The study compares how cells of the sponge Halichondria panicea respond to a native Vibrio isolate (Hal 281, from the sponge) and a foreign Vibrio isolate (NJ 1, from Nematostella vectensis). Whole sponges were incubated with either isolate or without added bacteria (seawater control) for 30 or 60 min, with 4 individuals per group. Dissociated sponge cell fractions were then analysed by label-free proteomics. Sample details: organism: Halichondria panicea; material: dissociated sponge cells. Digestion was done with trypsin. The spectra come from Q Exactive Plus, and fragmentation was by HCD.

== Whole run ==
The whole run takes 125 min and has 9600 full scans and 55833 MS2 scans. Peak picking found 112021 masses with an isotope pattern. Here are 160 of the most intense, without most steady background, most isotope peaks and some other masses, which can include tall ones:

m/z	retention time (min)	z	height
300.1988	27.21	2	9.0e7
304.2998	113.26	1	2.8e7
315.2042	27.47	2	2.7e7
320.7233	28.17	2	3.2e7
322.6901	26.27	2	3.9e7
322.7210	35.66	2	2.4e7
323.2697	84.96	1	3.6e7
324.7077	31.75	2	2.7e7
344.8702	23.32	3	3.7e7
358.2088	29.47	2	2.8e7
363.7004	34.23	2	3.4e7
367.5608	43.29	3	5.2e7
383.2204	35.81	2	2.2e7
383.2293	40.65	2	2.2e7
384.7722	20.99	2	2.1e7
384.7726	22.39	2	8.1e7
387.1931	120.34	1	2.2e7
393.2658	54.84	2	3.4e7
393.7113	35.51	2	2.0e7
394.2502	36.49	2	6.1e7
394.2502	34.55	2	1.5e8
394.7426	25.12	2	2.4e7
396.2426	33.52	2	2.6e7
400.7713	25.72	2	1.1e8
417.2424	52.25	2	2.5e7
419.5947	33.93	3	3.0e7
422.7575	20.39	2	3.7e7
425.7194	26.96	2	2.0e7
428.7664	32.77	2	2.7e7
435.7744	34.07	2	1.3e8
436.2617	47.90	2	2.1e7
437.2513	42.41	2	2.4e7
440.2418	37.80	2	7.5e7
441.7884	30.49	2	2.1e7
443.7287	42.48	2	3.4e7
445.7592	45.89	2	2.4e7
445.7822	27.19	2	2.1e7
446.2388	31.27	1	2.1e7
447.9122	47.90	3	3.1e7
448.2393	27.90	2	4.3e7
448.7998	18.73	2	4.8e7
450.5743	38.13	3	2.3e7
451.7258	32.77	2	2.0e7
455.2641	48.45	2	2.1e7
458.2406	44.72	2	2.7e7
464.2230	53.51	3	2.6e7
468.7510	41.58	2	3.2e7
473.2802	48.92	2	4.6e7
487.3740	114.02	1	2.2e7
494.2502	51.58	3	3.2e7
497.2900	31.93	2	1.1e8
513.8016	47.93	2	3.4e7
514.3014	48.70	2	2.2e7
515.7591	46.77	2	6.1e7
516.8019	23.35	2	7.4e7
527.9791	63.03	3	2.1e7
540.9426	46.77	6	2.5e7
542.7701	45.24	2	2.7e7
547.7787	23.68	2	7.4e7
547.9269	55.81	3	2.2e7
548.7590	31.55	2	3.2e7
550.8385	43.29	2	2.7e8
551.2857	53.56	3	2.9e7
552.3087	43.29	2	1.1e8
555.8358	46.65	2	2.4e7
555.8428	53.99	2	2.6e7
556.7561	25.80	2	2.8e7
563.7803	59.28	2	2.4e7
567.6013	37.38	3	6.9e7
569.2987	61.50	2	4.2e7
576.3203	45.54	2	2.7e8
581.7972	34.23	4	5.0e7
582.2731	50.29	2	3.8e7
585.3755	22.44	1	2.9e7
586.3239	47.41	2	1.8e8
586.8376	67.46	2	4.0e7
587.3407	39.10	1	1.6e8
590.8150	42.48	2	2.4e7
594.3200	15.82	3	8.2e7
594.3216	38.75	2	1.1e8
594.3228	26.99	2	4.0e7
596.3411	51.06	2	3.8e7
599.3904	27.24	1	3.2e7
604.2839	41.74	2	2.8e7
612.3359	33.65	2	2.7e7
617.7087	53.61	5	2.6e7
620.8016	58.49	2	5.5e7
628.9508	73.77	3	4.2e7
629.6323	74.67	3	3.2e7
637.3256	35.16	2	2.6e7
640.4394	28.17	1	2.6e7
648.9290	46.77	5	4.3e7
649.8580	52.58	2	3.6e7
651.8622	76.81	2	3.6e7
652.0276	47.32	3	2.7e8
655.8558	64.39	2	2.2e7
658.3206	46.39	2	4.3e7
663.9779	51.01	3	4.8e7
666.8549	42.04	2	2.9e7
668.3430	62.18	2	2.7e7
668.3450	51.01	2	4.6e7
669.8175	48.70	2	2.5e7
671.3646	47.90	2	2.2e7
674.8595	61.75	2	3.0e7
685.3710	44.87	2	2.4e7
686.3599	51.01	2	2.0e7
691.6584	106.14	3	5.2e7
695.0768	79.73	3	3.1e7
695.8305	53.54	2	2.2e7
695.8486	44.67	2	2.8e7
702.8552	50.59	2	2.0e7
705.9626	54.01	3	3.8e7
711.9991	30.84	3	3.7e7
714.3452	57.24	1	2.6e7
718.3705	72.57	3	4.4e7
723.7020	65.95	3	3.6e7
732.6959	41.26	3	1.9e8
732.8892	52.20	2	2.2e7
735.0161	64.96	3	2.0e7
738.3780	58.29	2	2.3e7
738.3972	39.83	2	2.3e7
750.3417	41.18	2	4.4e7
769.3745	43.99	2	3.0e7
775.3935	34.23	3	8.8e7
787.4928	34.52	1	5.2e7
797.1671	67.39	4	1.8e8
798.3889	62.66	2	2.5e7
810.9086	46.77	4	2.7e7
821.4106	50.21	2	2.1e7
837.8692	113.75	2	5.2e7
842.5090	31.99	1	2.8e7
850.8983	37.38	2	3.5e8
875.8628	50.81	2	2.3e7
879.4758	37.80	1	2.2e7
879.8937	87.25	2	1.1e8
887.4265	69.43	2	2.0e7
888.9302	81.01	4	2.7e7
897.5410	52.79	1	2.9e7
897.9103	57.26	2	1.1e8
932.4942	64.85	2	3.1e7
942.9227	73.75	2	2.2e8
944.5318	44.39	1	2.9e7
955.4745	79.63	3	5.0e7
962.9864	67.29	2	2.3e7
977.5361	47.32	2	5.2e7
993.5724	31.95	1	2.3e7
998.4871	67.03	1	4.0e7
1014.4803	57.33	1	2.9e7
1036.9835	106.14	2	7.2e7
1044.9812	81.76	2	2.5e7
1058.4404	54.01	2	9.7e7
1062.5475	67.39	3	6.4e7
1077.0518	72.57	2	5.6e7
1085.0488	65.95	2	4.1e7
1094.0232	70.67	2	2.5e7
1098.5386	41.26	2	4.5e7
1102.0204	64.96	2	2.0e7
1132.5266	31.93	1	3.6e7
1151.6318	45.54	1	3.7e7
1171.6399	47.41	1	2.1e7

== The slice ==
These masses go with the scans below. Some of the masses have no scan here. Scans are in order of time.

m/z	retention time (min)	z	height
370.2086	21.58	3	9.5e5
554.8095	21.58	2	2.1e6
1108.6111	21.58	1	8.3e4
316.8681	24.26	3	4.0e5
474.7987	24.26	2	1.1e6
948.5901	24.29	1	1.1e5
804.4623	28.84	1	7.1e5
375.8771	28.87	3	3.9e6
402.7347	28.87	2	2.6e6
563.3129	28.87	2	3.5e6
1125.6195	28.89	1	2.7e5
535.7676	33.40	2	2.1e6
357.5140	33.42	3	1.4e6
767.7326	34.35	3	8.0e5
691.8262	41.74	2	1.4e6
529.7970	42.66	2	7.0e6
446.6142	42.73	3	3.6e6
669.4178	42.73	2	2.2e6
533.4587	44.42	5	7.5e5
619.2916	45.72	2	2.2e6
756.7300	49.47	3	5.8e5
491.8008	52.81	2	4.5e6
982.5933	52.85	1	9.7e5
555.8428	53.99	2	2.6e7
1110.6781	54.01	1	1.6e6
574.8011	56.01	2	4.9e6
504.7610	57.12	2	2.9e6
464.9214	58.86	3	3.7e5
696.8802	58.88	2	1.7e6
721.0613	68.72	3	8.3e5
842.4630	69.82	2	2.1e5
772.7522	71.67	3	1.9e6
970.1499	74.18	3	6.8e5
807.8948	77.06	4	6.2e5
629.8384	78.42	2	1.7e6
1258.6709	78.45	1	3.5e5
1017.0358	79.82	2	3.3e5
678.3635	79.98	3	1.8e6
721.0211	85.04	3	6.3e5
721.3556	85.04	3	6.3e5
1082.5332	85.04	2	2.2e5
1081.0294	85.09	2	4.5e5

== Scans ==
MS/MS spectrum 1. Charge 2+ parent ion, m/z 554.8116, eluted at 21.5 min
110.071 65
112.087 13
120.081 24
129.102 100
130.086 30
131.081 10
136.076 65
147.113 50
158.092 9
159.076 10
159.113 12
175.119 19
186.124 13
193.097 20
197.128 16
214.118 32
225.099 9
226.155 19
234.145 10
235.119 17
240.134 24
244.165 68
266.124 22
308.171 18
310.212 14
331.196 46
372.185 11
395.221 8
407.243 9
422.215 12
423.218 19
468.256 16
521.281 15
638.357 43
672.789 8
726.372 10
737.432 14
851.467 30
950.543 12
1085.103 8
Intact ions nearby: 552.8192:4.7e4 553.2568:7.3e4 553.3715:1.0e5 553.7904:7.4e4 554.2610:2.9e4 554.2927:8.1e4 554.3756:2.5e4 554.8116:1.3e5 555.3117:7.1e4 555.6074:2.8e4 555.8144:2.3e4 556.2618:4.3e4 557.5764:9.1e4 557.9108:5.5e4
Suggested sequence: ASVNVGIHPSK [almost certain]
Peak annotations: 110.071 = H immonium; 129.102 = y(1)-18; 130.086 = y(1)-17; 131.081 = a(2); 147.113 = y(1); 159.076 = b(2); 234.145 = y(2); 240.134 = b(3)-18; 308.171 = int(GIH); 331.196 = y(3); 372.185 = b(4); 468.256 = y(4); 638.357 = y(6); 737.432 = y(7); 851.467 = y(8); 950.543 = y(9)

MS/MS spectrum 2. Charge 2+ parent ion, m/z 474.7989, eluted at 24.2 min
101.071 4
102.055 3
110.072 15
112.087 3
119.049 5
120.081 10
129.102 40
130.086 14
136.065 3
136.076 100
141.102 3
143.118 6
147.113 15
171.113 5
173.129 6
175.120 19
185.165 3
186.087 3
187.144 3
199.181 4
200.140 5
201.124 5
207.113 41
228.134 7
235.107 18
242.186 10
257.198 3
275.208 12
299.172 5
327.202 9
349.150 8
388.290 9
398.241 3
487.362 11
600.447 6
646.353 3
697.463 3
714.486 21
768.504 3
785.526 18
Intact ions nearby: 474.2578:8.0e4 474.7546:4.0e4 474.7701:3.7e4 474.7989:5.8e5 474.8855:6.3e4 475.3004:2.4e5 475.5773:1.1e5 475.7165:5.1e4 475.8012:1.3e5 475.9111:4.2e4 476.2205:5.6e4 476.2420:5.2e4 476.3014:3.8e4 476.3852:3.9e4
Suggested sequence: YANLVLKK [almost certain]
Peak annotations: 129.102 = y(1)-18; 130.086 = y(1)-17; 136.076 = Y immonium; 147.113 = y(1); 186.087 = int(AN); 200.140 = int(NL-28); 207.113 = a(2); 228.134 = int(NL); 235.107 = b(2); 242.186 = int(LK); 257.198 = y(2)-18; 275.208 = y(2); 299.172 = int(ANL); 327.202 = int(NLV); 349.150 = b(3); 388.290 = y(3); 398.241 = int(ANLV); 487.362 = y(4); 600.447 = y(5); 697.463 = y(6)-17; 714.486 = y(6); 768.504 = y(7)-17; 785.526 = y(7)

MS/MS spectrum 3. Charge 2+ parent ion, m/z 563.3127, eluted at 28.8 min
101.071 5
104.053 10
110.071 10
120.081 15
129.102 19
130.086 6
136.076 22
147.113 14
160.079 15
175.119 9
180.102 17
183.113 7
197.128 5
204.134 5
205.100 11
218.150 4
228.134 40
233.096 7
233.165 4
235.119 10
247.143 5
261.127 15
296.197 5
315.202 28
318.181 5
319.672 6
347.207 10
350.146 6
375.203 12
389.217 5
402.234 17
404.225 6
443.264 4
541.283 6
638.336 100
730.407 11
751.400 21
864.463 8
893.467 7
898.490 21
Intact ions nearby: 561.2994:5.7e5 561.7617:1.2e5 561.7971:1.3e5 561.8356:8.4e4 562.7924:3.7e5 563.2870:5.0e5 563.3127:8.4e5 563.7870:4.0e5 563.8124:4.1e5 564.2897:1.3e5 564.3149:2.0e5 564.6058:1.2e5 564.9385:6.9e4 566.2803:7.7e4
Suggested sequence: GAVFLPHTAGR [highly likely]
Peak annotations: 101.071 = a(2); 110.071 = H immonium; 120.081 = F immonium; 175.119 = y(1); 228.134 = b(3); 235.119 = int(PH); 247.143 = int(VF); 318.181 = int(AVF); 319.672 = y(6)^2+; 347.207 = a(4); 375.203 = b(4); 404.225 = y(4); 541.283 = y(5); 638.336 = y(6); 898.490 = y(8)

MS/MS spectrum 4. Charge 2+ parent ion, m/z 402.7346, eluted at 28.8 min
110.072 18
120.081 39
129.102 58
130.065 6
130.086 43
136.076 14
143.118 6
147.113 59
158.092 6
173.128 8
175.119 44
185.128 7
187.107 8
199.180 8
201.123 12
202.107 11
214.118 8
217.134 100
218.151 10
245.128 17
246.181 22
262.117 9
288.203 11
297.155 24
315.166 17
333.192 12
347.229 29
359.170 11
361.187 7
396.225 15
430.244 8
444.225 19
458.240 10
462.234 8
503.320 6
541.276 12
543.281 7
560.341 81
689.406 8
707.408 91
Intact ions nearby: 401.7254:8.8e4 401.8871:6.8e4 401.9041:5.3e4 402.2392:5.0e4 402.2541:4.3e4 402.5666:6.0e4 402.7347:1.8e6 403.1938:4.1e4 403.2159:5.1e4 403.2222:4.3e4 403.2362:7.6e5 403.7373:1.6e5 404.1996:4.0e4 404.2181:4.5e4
Suggested sequence: PFGGVTVK [almost certain]
Peak annotations: 120.081 = F immonium; 129.102 = y(1)-18; 130.086 = y(1)-17; 147.113 = y(1); 173.128 = int(VT-28); 201.123 = int(VT); 214.118 = int(GGV); 217.134 = a(2); 245.128 = b(2); 246.181 = y(2); 262.117 = int(FGG); 315.166 = int(GGVT); 347.229 = y(3); 359.170 = b(4); 361.187 = int(FGGV); 430.244 = a(5); 458.240 = b(5); 503.320 = y(5); 541.276 = b(6)-18; 560.341 = y(6); 707.408 = y(7)

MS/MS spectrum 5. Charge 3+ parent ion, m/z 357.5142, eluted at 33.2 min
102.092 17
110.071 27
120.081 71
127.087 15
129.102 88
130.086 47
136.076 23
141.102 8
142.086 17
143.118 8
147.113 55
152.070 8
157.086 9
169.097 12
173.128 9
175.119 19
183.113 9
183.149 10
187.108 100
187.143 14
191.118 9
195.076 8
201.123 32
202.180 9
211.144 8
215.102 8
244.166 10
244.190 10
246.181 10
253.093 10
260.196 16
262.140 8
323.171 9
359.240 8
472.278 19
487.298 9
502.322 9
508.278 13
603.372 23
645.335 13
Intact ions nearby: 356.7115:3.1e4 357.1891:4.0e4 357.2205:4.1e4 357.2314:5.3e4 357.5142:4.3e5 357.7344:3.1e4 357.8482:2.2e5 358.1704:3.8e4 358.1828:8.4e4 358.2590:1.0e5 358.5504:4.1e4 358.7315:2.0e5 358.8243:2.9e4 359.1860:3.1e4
Suggested sequence: DVNPHDFVK [almost certain]
Peak annotations: 110.071 = H immonium; 120.081 = F immonium; 129.102 = y(1)-18; 130.086 = y(1)-17; 147.113 = y(1); 187.108 = a(2); 215.102 = b(2); 246.181 = y(2); 253.093 = int(HD); 323.171 = y(5)^2+; 508.278 = y(4); 645.335 = y(5)

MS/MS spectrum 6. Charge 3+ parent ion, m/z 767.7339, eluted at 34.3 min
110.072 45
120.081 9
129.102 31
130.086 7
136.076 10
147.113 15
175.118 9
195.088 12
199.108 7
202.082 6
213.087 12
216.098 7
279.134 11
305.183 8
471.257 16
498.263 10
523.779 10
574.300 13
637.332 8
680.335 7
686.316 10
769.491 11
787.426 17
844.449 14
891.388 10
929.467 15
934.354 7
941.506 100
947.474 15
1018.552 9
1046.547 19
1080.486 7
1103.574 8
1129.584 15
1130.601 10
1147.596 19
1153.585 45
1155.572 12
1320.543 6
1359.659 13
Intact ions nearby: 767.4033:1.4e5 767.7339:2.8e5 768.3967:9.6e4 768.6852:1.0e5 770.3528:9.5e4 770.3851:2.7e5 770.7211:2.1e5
Suggested sequence: FPIKWTAPEAAM(ox)YNRFTIK isolated at M+1 [about even]
Peak annotations: 120.081 = F immonium; 130.086 = y(1)-17; 136.076 = Y immonium; 147.113 = y(1); 471.257 = b(8)^2+; 680.335 = b(12)^2+; 844.449 = b(7); 941.506 = b(8); 1359.659 = b(12)

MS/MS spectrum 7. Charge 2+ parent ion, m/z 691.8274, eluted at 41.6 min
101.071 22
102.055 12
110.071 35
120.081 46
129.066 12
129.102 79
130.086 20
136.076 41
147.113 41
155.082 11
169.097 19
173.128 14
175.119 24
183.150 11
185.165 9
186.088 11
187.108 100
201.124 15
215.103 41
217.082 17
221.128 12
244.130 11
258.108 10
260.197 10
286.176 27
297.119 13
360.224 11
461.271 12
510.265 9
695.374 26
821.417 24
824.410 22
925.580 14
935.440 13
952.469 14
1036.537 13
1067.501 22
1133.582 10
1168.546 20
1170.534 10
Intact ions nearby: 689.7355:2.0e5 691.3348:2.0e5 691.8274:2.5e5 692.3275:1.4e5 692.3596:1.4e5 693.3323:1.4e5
Suggested sequence: DVTDQESFTNVK [almost certain]
Peak annotations: 101.071 = Q immonium; 102.055 = E immonium; 120.081 = F immonium; 129.102 = y(1)-18; 130.086 = y(1)-17; 147.113 = y(1); 173.128 = int(VT-28); 187.108 = a(2); 201.124 = int(VT); 215.103 = b(2); 217.082 = int(TD); 258.108 = int(QE); 360.224 = y(3); 461.271 = y(4); 695.374 = y(6); 824.410 = y(7); 935.440 = y(8)-17; 952.469 = y(8); 1067.501 = y(9); 1168.546 = y(10)

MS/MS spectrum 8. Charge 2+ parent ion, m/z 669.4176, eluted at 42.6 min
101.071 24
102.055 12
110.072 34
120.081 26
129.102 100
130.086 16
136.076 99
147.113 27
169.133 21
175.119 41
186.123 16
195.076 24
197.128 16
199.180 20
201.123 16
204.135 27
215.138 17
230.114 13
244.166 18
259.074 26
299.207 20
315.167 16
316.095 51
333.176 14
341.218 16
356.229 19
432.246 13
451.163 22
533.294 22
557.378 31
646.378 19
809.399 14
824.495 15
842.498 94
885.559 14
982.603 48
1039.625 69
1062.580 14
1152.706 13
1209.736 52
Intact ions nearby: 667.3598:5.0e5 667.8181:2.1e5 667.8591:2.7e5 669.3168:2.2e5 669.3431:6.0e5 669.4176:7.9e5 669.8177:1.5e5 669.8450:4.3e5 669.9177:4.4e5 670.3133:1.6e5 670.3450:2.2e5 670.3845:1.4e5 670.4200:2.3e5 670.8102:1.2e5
Suggested sequence: KGLGPSQIGVILR [almost certain]
Peak annotations: 101.071 = Q immonium; 175.119 = y(1); 186.123 = b(2); 299.207 = b(3); 356.229 = b(4); 557.378 = y(5); 885.559 = y(8); 982.603 = y(9); 1039.625 = y(10); 1152.706 = y(11); 1209.736 = y(12)

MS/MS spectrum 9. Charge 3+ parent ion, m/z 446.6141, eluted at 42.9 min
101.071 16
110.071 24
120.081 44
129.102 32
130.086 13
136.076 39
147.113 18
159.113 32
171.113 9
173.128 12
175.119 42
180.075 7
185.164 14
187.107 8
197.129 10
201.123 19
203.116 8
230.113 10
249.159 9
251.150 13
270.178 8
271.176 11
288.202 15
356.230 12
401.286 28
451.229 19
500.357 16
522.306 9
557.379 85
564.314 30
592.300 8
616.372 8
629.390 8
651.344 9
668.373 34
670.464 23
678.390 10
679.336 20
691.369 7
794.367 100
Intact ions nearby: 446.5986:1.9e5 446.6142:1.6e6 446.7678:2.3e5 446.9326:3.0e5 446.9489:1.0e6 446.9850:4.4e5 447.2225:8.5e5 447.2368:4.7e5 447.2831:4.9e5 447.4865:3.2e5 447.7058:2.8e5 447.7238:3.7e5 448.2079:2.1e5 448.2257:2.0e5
The same neutral mass as scan 8, in a different charge state and at about the same time. The peaks in common include that scan's b(4), y(1) and y(5).
Suggested sequence: KGLGPSQIGVILR [almost certain]
Peak annotations: 101.071 = Q immonium; 175.119 = y(1); 271.176 = y(2)-17; 288.202 = y(2); 356.230 = b(4); 401.286 = y(3); 500.357 = y(4); 522.306 = b(6)-18; 557.379 = y(5); 651.344 = b(7)-17; 668.373 = b(7); 670.464 = y(6)

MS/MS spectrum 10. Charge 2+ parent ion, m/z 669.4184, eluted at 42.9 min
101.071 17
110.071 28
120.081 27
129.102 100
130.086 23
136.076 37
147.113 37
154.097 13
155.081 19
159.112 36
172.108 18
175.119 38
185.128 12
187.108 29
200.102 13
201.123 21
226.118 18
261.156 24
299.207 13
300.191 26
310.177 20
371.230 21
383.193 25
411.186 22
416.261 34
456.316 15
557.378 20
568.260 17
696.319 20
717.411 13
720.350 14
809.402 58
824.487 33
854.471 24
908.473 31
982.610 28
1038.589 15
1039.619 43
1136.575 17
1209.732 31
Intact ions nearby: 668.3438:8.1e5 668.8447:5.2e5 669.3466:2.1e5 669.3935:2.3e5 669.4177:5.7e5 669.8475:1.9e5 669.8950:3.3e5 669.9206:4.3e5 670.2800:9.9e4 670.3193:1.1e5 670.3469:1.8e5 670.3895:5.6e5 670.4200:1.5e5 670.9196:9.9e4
The same precursor as scan 8 and at about the same time. The peaks in common include that scan's b(3), y(1), y(5), y(9), y(10) and y(12).
Suggested sequence: KGLGPSQIGVILR [highly likely]
Peak annotations: 101.071 = Q immonium; 175.119 = y(1); 299.207 = b(3); 557.378 = y(5); 982.610 = y(9); 1039.619 = y(10); 1209.732 = y(12)

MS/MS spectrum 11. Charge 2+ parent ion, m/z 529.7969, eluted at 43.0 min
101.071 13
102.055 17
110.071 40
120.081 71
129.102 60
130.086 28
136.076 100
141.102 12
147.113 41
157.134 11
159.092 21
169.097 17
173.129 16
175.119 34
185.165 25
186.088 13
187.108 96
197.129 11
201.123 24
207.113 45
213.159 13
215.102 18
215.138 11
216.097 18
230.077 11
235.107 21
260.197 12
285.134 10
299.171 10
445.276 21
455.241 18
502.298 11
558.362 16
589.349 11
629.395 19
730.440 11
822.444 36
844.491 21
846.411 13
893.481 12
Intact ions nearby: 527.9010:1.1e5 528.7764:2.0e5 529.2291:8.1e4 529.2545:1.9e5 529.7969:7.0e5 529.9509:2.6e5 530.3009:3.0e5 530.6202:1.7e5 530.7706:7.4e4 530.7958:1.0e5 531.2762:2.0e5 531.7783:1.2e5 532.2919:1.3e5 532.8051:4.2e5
Suggested sequence: none found

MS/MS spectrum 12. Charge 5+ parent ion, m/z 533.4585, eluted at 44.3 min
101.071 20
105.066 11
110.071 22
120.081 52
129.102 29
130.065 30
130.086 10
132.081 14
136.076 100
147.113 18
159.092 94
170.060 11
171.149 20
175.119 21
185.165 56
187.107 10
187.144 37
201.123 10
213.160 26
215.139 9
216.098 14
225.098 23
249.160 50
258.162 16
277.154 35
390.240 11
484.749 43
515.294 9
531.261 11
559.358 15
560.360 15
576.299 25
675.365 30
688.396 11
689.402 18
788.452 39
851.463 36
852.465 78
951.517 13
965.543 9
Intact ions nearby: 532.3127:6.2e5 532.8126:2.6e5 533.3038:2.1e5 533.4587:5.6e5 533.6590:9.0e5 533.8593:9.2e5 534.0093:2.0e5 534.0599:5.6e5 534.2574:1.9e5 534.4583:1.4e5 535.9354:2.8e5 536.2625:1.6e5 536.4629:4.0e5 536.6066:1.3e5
Suggested sequence: unidentified

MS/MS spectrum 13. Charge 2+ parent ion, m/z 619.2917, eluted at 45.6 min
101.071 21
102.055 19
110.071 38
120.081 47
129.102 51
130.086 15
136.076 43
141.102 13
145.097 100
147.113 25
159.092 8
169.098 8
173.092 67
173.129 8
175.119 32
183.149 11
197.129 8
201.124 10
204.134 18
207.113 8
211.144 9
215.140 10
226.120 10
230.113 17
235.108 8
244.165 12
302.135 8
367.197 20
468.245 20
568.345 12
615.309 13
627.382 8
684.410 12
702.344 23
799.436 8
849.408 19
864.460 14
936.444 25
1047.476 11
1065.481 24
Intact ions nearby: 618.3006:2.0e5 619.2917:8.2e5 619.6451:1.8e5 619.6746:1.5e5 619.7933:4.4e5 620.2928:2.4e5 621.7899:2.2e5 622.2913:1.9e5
Suggested sequence: TAESFSFTYGK [almost certain]
Peak annotations: 102.055 = E immonium; 120.081 = F immonium; 129.102 = y(1)-18; 130.086 = y(1)-17; 136.076 = Y immonium; 145.097 = a(2); 147.113 = y(1); 173.092 = b(2); 204.134 = y(2); 207.113 = int(SF-28); 235.108 = int(SF); 302.135 = b(3); 367.197 = y(3); 468.245 = y(4); 615.309 = y(5); 702.344 = y(6); 849.408 = y(7); 936.444 = y(8); 1047.476 = y(9)-18; 1065.481 = y(9)

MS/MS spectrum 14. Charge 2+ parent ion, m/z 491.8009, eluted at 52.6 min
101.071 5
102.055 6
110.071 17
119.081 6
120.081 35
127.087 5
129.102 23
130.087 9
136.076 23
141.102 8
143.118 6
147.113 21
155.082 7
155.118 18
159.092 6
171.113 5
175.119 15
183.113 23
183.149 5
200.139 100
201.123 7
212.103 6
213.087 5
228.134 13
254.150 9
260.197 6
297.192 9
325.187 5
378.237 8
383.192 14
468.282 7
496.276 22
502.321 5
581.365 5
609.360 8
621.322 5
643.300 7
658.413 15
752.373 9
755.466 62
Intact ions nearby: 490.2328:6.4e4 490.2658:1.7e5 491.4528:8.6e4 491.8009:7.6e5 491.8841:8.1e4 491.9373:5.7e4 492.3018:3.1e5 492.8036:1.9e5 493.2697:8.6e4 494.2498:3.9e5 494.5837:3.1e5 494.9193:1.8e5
Suggested sequence: NLPGVELLK [almost certain]
Peak annotations: 102.055 = E immonium; 127.087 = int(PG-28); 129.102 = y(1)-18; 130.087 = y(1)-17; 147.113 = y(1); 155.082 = int(PG); 200.139 = a(2); 228.134 = b(2); 254.150 = int(PGV); 260.197 = y(2); 297.192 = a(3); 325.187 = b(3); 378.237 = y(7)^2+; 383.192 = int(PGVE); 496.276 = int(PGVEL); 502.321 = y(4); 609.360 = int(PGVELL); 658.413 = y(6); 755.466 = y(7)

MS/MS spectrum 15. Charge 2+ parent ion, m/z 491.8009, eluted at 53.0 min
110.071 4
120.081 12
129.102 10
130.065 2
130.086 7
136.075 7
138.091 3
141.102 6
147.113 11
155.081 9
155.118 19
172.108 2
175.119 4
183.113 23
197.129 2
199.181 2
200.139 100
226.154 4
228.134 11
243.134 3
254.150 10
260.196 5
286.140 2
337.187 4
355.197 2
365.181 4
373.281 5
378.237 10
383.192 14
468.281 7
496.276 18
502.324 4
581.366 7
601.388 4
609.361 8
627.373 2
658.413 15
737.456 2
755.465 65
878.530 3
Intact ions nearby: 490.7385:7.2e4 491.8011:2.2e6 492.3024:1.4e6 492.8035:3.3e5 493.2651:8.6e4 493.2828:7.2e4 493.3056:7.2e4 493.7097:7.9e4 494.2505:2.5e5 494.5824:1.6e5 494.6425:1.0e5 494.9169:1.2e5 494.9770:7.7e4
Same precursor as scan 14 and at about the same time. Recurring here: that scan's b(2), y(1), y(2), y(4), y(6), y(7) and y(7)^2+.
Suggested sequence: NLPGVELLK [almost certain]
Peak annotations: 129.102 = y(1)-18; 130.086 = y(1)-17; 147.113 = y(1); 155.081 = int(PG); 200.139 = a(2); 228.134 = b(2); 243.134 = int(EL); 254.150 = int(PGV); 260.196 = y(2); 286.140 = int(GVE); 365.181 = b(4)-17; 373.281 = y(3); 378.237 = y(7)^2+; 383.192 = int(PGVE); 496.276 = int(PGVEL); 502.324 = y(4); 601.388 = y(5); 609.361 = int(PGVELL); 658.413 = y(6); 737.456 = y(7)-18; 755.465 = y(7)

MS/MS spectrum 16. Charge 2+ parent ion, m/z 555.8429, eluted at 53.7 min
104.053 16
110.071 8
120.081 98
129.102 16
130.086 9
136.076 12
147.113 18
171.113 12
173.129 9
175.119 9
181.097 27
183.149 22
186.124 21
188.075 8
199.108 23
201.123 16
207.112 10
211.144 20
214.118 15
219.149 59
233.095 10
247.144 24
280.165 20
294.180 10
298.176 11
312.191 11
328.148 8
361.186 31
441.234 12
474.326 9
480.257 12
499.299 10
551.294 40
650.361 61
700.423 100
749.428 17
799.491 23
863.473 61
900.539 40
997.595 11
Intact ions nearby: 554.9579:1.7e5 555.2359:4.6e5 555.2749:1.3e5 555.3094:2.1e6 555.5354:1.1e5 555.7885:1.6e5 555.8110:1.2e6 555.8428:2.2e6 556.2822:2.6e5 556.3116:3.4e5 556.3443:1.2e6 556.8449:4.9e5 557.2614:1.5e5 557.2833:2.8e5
Suggested sequence: LPTVPETLLK [almost certain]
Peak annotations: 129.102 = y(1)-18; 130.086 = y(1)-17; 147.113 = y(1); 183.149 = a(2); 211.144 = b(2); 280.165 = int(PTV-18); 294.180 = b(3)-18; 298.176 = int(PTV); 312.191 = b(3); 328.148 = int(PET); 441.234 = int(PETL); 474.326 = y(4); 499.299 = y(9)^2+; 700.423 = y(6); 799.491 = y(7); 900.539 = y(8); 997.595 = y(9)

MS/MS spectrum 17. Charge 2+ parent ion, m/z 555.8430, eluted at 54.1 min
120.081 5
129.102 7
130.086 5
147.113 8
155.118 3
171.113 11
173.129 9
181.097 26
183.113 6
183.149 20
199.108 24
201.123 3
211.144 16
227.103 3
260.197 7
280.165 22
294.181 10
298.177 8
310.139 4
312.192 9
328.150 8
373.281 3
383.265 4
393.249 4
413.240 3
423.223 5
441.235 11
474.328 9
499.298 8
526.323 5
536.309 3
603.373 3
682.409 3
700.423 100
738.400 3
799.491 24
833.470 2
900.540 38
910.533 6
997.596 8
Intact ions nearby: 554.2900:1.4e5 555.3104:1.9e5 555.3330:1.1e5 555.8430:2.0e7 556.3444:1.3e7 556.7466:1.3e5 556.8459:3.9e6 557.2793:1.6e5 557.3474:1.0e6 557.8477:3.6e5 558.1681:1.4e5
Same precursor as scan 16 and at about the same time. The peaks in common include scan 16's b(3), y(1), y(4), y(6), y(7), y(8), y(9) and y(9)^2+.
Suggested sequence: LPTVPETLLK [almost certain]
Peak annotations: 129.102 = y(1)-18; 130.086 = y(1)-17; 147.113 = y(1); 171.113 = int(PT-28); 173.129 = int(TV-28); 181.097 = int(PT-18); 183.113 = int(TV-18); 183.149 = a(2); 199.108 = int(PT); 201.123 = int(TV); 211.144 = b(2); 227.103 = int(PE); 260.197 = y(2); 280.165 = int(PTV-18); 294.181 = b(3)-18; 298.177 = int(PTV); 310.139 = int(PET-18); 312.192 = b(3); 328.150 = int(PET); 373.281 = y(3); 393.249 = b(4)-18; 441.235 = int(PETL); 474.328 = y(4); 499.298 = y(9)^2+; 603.373 = y(5); 682.409 = y(6)-18; 700.423 = y(6); 738.400 = b(7); 799.491 = y(7); 833.470 = b(8)-18; 900.540 = y(8); 997.596 = y(9)

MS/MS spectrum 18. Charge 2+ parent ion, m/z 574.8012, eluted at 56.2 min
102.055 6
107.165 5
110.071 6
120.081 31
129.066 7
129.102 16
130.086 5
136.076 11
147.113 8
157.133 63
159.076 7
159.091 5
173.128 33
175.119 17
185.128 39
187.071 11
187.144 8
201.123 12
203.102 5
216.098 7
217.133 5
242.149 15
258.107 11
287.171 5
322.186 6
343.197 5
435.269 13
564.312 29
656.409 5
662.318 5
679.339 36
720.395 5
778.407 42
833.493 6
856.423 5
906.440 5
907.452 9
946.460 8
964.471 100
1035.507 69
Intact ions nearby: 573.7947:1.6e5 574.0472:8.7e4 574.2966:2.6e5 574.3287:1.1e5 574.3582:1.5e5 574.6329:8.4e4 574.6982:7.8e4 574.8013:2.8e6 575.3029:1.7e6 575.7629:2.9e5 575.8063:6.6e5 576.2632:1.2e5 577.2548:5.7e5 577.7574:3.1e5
Suggested sequence: unknown

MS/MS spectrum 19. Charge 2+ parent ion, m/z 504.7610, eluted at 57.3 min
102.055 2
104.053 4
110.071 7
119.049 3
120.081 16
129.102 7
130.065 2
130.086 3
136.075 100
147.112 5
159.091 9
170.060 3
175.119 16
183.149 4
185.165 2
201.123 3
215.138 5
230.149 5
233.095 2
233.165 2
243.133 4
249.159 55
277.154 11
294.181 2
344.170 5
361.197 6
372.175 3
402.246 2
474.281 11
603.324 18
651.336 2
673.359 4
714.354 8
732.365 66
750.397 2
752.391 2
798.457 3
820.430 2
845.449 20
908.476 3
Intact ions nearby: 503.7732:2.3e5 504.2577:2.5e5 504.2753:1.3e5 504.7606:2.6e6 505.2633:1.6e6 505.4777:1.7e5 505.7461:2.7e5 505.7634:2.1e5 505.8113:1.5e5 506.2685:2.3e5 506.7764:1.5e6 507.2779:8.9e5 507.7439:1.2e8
Suggested sequence: YLEELWR [almost certain]
Peak annotations: 102.055 = E immonium; 136.075 = Y immonium; 159.091 = W immonium; 175.119 = y(1); 215.138 = int(LE-28); 243.133 = int(LE); 249.159 = a(2); 277.154 = b(2); 344.170 = y(2)-17; 361.197 = y(2); 372.175 = int(LEE); 474.281 = y(3); 603.324 = y(4); 714.354 = y(5)-18; 732.365 = y(5); 845.449 = y(6)

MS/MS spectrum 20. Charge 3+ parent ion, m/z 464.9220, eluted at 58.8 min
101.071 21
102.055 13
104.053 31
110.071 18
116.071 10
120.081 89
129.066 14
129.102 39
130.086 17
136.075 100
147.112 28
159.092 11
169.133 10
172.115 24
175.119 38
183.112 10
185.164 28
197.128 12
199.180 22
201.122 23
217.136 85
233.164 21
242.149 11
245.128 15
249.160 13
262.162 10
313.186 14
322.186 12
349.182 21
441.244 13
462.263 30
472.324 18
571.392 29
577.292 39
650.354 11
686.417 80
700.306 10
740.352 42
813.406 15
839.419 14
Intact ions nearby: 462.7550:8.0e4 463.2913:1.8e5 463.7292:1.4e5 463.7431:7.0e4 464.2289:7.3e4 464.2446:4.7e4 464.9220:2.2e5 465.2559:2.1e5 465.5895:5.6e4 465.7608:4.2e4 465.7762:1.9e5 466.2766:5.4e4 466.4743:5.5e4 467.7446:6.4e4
Suggested sequence: GAAGALLVYDISSR [almost certain]
Peak annotations: 101.071 = a(2); 129.066 = b(2); 136.075 = Y immonium; 175.119 = y(1); 242.149 = int(GAL); 313.186 = int(AGAL); 349.182 = y(3); 441.244 = b(6); 462.263 = y(4); 577.292 = y(5); 740.352 = y(6); 839.419 = y(7)

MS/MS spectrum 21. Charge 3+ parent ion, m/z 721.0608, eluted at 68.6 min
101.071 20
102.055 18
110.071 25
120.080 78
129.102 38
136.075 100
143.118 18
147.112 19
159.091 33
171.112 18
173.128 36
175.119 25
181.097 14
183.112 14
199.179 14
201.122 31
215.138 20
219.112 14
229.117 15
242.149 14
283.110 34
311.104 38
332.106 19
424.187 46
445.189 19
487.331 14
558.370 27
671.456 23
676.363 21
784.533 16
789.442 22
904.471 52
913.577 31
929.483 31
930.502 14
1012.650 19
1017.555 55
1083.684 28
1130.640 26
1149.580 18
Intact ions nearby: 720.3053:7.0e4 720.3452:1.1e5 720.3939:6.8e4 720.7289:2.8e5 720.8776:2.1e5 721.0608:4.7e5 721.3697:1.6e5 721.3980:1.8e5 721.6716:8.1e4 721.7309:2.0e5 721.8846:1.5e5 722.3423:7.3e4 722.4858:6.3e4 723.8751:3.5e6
Suggested sequence: LSEDVYNQQAVEILAALRK isolated at M+1 [highly likely]
Peak annotations: 101.071 = Q immonium; 102.055 = E immonium; 129.102 = y(1)-18; 136.075 = Y immonium; 147.112 = y(1); 173.128 = a(2); 183.112 = b(2)-18; 201.122 = b(2); 332.106 = int(SED); 445.189 = b(4); 487.331 = y(4); 558.370 = y(5); 671.456 = y(6); 784.533 = y(7); 913.577 = y(8); 1012.650 = y(9); 1083.684 = y(10)

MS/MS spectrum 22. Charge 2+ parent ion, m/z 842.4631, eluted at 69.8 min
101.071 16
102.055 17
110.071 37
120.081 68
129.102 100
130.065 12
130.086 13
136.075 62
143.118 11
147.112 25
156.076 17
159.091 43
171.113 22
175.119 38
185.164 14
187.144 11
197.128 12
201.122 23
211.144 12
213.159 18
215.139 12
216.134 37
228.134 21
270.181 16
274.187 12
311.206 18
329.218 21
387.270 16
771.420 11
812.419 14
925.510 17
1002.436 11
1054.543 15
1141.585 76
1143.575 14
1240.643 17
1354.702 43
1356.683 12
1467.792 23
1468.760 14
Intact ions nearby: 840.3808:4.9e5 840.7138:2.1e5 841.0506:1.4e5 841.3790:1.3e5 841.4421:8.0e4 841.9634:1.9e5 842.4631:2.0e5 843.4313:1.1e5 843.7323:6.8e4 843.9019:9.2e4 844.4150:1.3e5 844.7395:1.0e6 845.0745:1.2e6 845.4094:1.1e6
Suggested sequence: SKINVSEIFYDLVR isolated at M+1 [almost certain]
Peak annotations: 102.055 = E immonium; 120.081 = F immonium; 136.075 = Y immonium; 175.119 = y(1); 185.164 = int(LV-28); 213.159 = int(LV); 216.134 = b(2); 228.134 = int(IN); 274.187 = y(2); 311.206 = b(3)-18; 329.218 = b(3); 387.270 = y(3); 812.419 = y(6); 925.510 = y(7); 1054.543 = y(8); 1141.585 = y(9); 1240.643 = y(10); 1354.702 = y(11); 1467.792 = y(12)

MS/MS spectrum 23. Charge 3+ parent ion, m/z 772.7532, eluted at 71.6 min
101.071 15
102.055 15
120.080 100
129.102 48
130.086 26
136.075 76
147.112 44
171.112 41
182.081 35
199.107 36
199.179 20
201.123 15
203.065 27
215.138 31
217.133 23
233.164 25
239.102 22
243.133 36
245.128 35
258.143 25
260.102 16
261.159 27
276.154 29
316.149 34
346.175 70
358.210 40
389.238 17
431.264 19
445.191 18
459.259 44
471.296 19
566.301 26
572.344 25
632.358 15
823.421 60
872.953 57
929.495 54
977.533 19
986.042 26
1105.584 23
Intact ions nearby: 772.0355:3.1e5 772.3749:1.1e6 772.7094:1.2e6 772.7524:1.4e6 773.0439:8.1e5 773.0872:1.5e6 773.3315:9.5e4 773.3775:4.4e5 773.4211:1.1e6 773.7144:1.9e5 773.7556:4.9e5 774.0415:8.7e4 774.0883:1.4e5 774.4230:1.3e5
Suggested sequence: no peptide assigned

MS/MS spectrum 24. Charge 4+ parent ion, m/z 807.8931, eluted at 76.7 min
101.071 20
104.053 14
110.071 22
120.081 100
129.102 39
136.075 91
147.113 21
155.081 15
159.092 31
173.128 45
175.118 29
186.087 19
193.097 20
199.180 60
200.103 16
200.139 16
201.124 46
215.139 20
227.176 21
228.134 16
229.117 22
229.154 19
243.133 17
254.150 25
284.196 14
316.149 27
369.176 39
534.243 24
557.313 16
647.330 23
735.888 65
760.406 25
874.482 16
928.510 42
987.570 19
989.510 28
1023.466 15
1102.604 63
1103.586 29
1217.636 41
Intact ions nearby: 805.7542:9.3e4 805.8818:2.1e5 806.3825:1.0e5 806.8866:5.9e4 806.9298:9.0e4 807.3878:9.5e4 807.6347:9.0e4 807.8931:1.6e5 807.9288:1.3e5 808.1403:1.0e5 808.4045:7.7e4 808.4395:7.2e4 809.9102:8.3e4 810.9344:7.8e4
Suggested sequence: DLQNVSTGDVNVEMNAAPGVDLTQLLNNMR [highly likely]
Peak annotations: 101.071 = Q immonium; 104.053 = M immonium; 175.118 = y(1); 201.124 = a(2); 229.117 = b(2); 254.150 = int(PGV); 369.176 = int(PGVD); 534.243 = y(4); 647.330 = y(5); 735.888 = y(13)^2+; 760.406 = y(6); 989.510 = y(8); 1102.604 = y(9); 1217.636 = y(10)

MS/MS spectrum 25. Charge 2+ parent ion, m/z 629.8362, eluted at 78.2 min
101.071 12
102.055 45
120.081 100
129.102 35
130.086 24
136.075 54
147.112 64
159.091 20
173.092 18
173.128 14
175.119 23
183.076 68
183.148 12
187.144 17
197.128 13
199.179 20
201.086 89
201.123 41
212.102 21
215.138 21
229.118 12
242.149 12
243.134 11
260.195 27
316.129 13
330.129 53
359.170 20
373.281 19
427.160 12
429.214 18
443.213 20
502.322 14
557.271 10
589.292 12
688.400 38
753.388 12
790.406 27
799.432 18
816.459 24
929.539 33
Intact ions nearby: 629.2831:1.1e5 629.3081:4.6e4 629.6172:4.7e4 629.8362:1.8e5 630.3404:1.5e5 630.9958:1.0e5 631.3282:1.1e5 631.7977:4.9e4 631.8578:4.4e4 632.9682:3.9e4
Suggested sequence: (ac)-SAELQWELIK [almost certain]
Peak annotations: 101.071 = Q immonium; 102.055 = a(1); 129.102 = y(1)-18; 130.086 = y(1)-17; 147.112 = y(1); 159.091 = W immonium; 173.092 = a(2); 183.076 = b(2)-18; 201.086 = b(2); 215.138 = int(EL-28); 242.149 = int(LQ); 243.134 = int(EL); 260.195 = y(2); 316.129 = int(WE); 330.129 = b(3); 373.281 = y(3); 429.214 = int(WEL); 443.213 = b(4); 502.322 = y(4); 557.271 = int(ELQW); 688.400 = y(5); 799.432 = y(6)-17; 816.459 = y(6); 929.539 = y(7)

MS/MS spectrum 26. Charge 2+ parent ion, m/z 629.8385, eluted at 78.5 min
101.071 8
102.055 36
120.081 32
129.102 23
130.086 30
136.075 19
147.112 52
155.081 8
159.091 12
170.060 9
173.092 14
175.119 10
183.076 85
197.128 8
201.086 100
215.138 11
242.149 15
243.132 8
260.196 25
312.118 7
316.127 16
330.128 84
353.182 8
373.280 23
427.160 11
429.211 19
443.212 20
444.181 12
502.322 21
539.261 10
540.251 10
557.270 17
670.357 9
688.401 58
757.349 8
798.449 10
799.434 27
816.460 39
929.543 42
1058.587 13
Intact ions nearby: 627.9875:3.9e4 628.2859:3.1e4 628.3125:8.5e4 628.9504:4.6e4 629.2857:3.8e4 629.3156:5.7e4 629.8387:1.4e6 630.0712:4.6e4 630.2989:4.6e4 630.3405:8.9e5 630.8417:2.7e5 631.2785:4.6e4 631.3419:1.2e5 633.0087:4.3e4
Same precursor as scan 25 and at about the same time. Recurring here: that scan's b(4), y(1), y(2), y(3), y(4), y(5), y(6) and y(7).
Suggested sequence: (ac)-SAELQWELIK [almost certain]
Peak annotations: 101.071 = Q immonium; 102.055 = a(1); 129.102 = y(1)-18; 130.086 = y(1)-17; 147.112 = y(1); 159.091 = W immonium; 173.092 = a(2); 183.076 = b(2)-18; 201.086 = b(2); 215.138 = int(EL-28); 242.149 = int(LQ); 243.132 = int(EL); 260.196 = y(2); 312.118 = b(3)-18; 316.127 = int(WE); 330.128 = b(3); 373.280 = y(3); 429.211 = int(WEL); 443.212 = b(4); 502.322 = y(4); 557.270 = int(ELQW); 688.401 = y(5); 757.349 = b(6); 798.449 = y(6)-18; 799.434 = y(6)-17; 816.460 = y(6); 929.543 = y(7); 1058.587 = y(8)

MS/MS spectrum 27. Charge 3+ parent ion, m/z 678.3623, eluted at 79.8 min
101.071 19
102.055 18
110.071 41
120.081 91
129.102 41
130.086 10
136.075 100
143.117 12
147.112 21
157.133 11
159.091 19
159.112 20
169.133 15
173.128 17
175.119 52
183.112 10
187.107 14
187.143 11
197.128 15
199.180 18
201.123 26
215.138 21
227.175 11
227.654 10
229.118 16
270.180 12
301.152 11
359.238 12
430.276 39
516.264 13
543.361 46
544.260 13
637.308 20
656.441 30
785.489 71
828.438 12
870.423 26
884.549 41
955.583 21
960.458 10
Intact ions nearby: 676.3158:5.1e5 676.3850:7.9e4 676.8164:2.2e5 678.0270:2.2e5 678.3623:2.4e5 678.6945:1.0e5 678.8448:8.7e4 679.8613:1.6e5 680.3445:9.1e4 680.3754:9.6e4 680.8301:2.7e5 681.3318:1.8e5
Suggested sequence: LSEDVYNQQAVEILAALR isolated at M+1 [highly likely]
Peak annotations: 101.071 = Q immonium; 102.055 = E immonium; 136.075 = Y immonium; 173.128 = a(2); 175.119 = y(1); 183.112 = b(2)-18; 199.180 = int(IL-28); 201.123 = b(2); 227.175 = int(IL); 229.118 = int(VE); 359.238 = y(3); 430.276 = y(4); 516.264 = a(5); 543.361 = y(5); 544.260 = b(5); 656.441 = y(6); 785.489 = y(7); 884.549 = y(8); 955.583 = y(9)

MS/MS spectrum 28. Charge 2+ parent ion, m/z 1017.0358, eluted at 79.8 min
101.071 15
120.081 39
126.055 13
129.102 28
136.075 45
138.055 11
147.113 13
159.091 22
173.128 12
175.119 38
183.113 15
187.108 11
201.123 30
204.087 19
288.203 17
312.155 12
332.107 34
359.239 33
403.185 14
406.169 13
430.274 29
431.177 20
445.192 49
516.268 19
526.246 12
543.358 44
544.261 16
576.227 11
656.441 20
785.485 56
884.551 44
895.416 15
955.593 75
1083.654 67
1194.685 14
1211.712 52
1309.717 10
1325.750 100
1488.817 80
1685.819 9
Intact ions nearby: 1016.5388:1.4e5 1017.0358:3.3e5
Suggested sequence: LSEDVYNQQAVEILAALR isolated at M+1 [almost certain]
Peak annotations: 101.071 = Q immonium; 136.075 = Y immonium; 173.128 = a(2); 175.119 = y(1); 183.113 = b(2)-18; 201.123 = b(2); 288.203 = y(2); 312.155 = b(3)-18; 332.107 = int(SED); 359.239 = y(3); 406.169 = int(YNQ); 430.274 = y(4); 431.177 = int(SEDV); 445.192 = b(4); 516.268 = a(5); 526.246 = b(5)-18; 543.358 = y(5); 544.261 = b(5); 656.441 = y(6); 785.485 = y(7); 884.551 = y(8); 955.593 = y(9); 1083.654 = y(10); 1194.685 = y(11)-17; 1211.712 = y(11); 1325.750 = y(12); 1488.817 = y(13)

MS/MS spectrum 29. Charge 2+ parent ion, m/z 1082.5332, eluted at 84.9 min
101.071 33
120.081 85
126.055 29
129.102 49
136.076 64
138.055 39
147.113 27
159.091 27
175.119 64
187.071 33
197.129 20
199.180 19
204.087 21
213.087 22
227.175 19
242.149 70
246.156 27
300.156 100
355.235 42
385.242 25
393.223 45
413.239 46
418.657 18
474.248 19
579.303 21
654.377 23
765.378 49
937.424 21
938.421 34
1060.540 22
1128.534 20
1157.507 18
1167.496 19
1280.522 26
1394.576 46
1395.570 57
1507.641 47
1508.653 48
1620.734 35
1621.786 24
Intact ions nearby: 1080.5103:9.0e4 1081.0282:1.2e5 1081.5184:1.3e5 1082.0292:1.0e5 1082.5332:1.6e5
Suggested sequence: GEILQIINNNDGDWWFAR isolated at M+3 [almost certain]
Peak annotations: 101.071 = Q immonium; 120.081 = F immonium; 159.091 = W immonium; 175.119 = y(1); 187.071 = b(2); 199.180 = int(IL-28); 227.175 = int(IL); 242.149 = int(LQ); 246.156 = y(2); 300.156 = b(3); 355.235 = int(ILQ); 385.242 = a(4); 393.223 = y(3); 413.239 = b(4); 579.303 = y(4); 654.377 = b(6); 765.378 = y(5); 937.424 = y(7); 938.421 = y(7) iso1; 1280.522 = y(10); 1394.576 = y(11); 1395.570 = y(11) iso1; 1620.734 = y(13)

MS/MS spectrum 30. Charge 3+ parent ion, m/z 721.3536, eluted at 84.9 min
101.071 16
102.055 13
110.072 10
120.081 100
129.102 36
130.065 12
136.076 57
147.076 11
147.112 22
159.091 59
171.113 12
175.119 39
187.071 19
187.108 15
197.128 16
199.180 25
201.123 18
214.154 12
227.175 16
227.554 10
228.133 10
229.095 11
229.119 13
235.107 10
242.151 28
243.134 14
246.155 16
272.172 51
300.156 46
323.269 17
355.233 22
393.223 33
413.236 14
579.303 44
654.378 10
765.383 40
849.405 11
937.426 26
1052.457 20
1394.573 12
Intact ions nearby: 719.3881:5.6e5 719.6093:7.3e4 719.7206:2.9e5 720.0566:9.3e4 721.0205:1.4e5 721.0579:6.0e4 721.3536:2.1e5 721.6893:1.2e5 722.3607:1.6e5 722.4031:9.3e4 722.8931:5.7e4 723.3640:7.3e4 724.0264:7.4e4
Suggested sequence: GEILQIINNNDGDWWFAR isolated at M+1 [highly likely]
Peak annotations: 101.071 = Q immonium; 102.055 = E immonium; 120.081 = F immonium; 159.091 = W immonium; 175.119 = y(1); 187.071 = b(2); 199.180 = int(IL-28); 214.154 = int(LQ-28); 227.175 = int(IL); 228.133 = int(IN); 242.151 = int(LQ); 243.134 = int(EI); 246.155 = y(2); 300.156 = b(3); 355.233 = int(ILQ); 393.223 = y(3); 413.236 = b(4); 579.303 = y(4); 654.378 = b(6); 765.383 = y(5); 937.426 = y(7); 1052.457 = y(8); 1394.573 = y(11)

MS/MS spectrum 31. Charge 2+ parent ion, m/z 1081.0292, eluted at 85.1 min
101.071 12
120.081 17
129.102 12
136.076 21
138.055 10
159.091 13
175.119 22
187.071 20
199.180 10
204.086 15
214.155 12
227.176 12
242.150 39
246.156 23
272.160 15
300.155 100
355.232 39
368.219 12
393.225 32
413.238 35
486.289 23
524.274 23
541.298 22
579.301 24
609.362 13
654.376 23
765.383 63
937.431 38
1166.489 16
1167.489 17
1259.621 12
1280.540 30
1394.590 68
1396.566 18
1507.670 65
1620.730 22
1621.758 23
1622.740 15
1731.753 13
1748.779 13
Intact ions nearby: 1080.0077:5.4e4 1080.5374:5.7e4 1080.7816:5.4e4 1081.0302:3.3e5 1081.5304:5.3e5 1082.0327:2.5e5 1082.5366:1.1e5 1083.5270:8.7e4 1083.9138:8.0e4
Suggested sequence: GEILQIINNNDGDWWFAR [almost certain]
Peak annotations: 101.071 = Q immonium; 120.081 = F immonium; 159.091 = W immonium; 175.119 = y(1); 187.071 = b(2); 199.180 = int(IL-28); 214.155 = int(LQ-28); 227.176 = int(IL); 242.150 = int(LQ); 246.156 = y(2); 272.160 = a(3); 300.155 = b(3); 355.232 = int(ILQ); 393.225 = y(3); 413.238 = b(4); 524.274 = b(5)-17; 541.298 = b(5); 579.301 = y(4); 654.376 = b(6); 765.383 = y(5); 937.431 = y(7); 1166.489 = y(9); 1167.489 = y(9) iso1; 1280.540 = y(10); 1394.590 = y(11); 1507.670 = y(12)

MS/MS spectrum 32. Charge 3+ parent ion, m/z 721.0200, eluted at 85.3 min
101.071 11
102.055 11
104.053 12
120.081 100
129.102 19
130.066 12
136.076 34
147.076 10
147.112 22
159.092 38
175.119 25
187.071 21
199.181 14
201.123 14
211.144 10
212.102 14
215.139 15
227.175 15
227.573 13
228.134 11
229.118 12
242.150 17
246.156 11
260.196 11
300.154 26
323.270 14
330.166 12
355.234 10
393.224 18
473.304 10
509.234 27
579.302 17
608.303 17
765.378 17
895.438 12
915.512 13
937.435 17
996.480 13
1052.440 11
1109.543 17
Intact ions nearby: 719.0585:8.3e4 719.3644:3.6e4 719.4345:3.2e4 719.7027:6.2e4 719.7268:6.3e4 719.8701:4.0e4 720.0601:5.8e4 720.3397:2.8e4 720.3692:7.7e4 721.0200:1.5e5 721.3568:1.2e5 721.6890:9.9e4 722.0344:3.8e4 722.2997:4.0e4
The same neutral mass as scan 31, at another charge and at about the same time. The peaks in common include scan 31's b(2), b(3), y(1), y(2), y(3), y(4), y(5) and y(7).
Suggested sequence: GEILQIINNNDGDWWFAR [almost certain]
Peak annotations: 101.071 = Q immonium; 102.055 = E immonium; 120.081 = F immonium; 159.092 = W immonium; 175.119 = y(1); 187.071 = b(2); 199.181 = int(IL-28); 227.175 = int(IL); 228.134 = int(IN); 242.150 = int(LQ); 246.156 = y(2); 300.154 = b(3); 355.234 = int(ILQ); 393.224 = y(3); 579.302 = y(4); 765.378 = y(5); 937.435 = y(7); 1052.440 = y(8)

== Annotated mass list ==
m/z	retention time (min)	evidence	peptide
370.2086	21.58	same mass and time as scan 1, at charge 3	ASVNVGIHPSK
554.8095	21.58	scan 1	ASVNVGIHPSK
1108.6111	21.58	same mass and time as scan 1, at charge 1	ASVNVGIHPSK
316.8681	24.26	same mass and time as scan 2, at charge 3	YANLVLKK
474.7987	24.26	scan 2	YANLVLKK
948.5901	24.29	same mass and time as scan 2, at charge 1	YANLVLKK
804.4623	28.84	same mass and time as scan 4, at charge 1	PFGGVTVK
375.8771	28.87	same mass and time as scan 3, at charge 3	GAVFLPHTAGR
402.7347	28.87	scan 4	PFGGVTVK
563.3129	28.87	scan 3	GAVFLPHTAGR
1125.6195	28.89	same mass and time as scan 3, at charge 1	GAVFLPHTAGR
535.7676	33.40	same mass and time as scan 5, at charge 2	DVNPHDFVK
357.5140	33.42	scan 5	DVNPHDFVK
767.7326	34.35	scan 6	FPIKWTAPEAAM(ox)YNRFTIK isolated at M+1 (only a guess)
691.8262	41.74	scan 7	DVTDQESFTNVK
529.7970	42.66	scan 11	no label
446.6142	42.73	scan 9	KGLGPSQIGVILR
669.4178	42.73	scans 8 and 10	KGLGPSQIGVILR
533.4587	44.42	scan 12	no label
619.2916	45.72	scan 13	TAESFSFTYGK
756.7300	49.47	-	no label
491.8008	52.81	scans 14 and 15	NLPGVELLK
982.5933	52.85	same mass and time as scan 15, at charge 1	NLPGVELLK
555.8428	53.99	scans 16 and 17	LPTVPETLLK
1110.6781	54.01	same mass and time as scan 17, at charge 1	LPTVPETLLK
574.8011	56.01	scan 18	no label
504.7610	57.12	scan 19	YLEELWR
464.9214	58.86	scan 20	GAAGALLVYDISSR
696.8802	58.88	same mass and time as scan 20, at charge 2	GAAGALLVYDISSR
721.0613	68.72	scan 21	LSEDVYNQQAVEILAALRK isolated at M+1
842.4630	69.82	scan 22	SKINVSEIFYDLVR isolated at M+1
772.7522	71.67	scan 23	no label
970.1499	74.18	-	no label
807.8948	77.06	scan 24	DLQNVSTGDVNVEMNAAPGVDLTQLLNNMR
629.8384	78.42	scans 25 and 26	(ac)-SAELQWELIK
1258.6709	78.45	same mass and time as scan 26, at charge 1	(ac)-SAELQWELIK
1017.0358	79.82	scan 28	LSEDVYNQQAVEILAALR isolated at M+1
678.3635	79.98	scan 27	LSEDVYNQQAVEILAALR isolated at M+1
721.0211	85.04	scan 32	GEILQIINNNDGDWWFAR
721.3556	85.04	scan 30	GEILQIINNNDGDWWFAR isolated at M+1
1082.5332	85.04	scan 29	GEILQIINNNDGDWWFAR isolated at M+3
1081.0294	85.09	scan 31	GEILQIINNNDGDWWFAR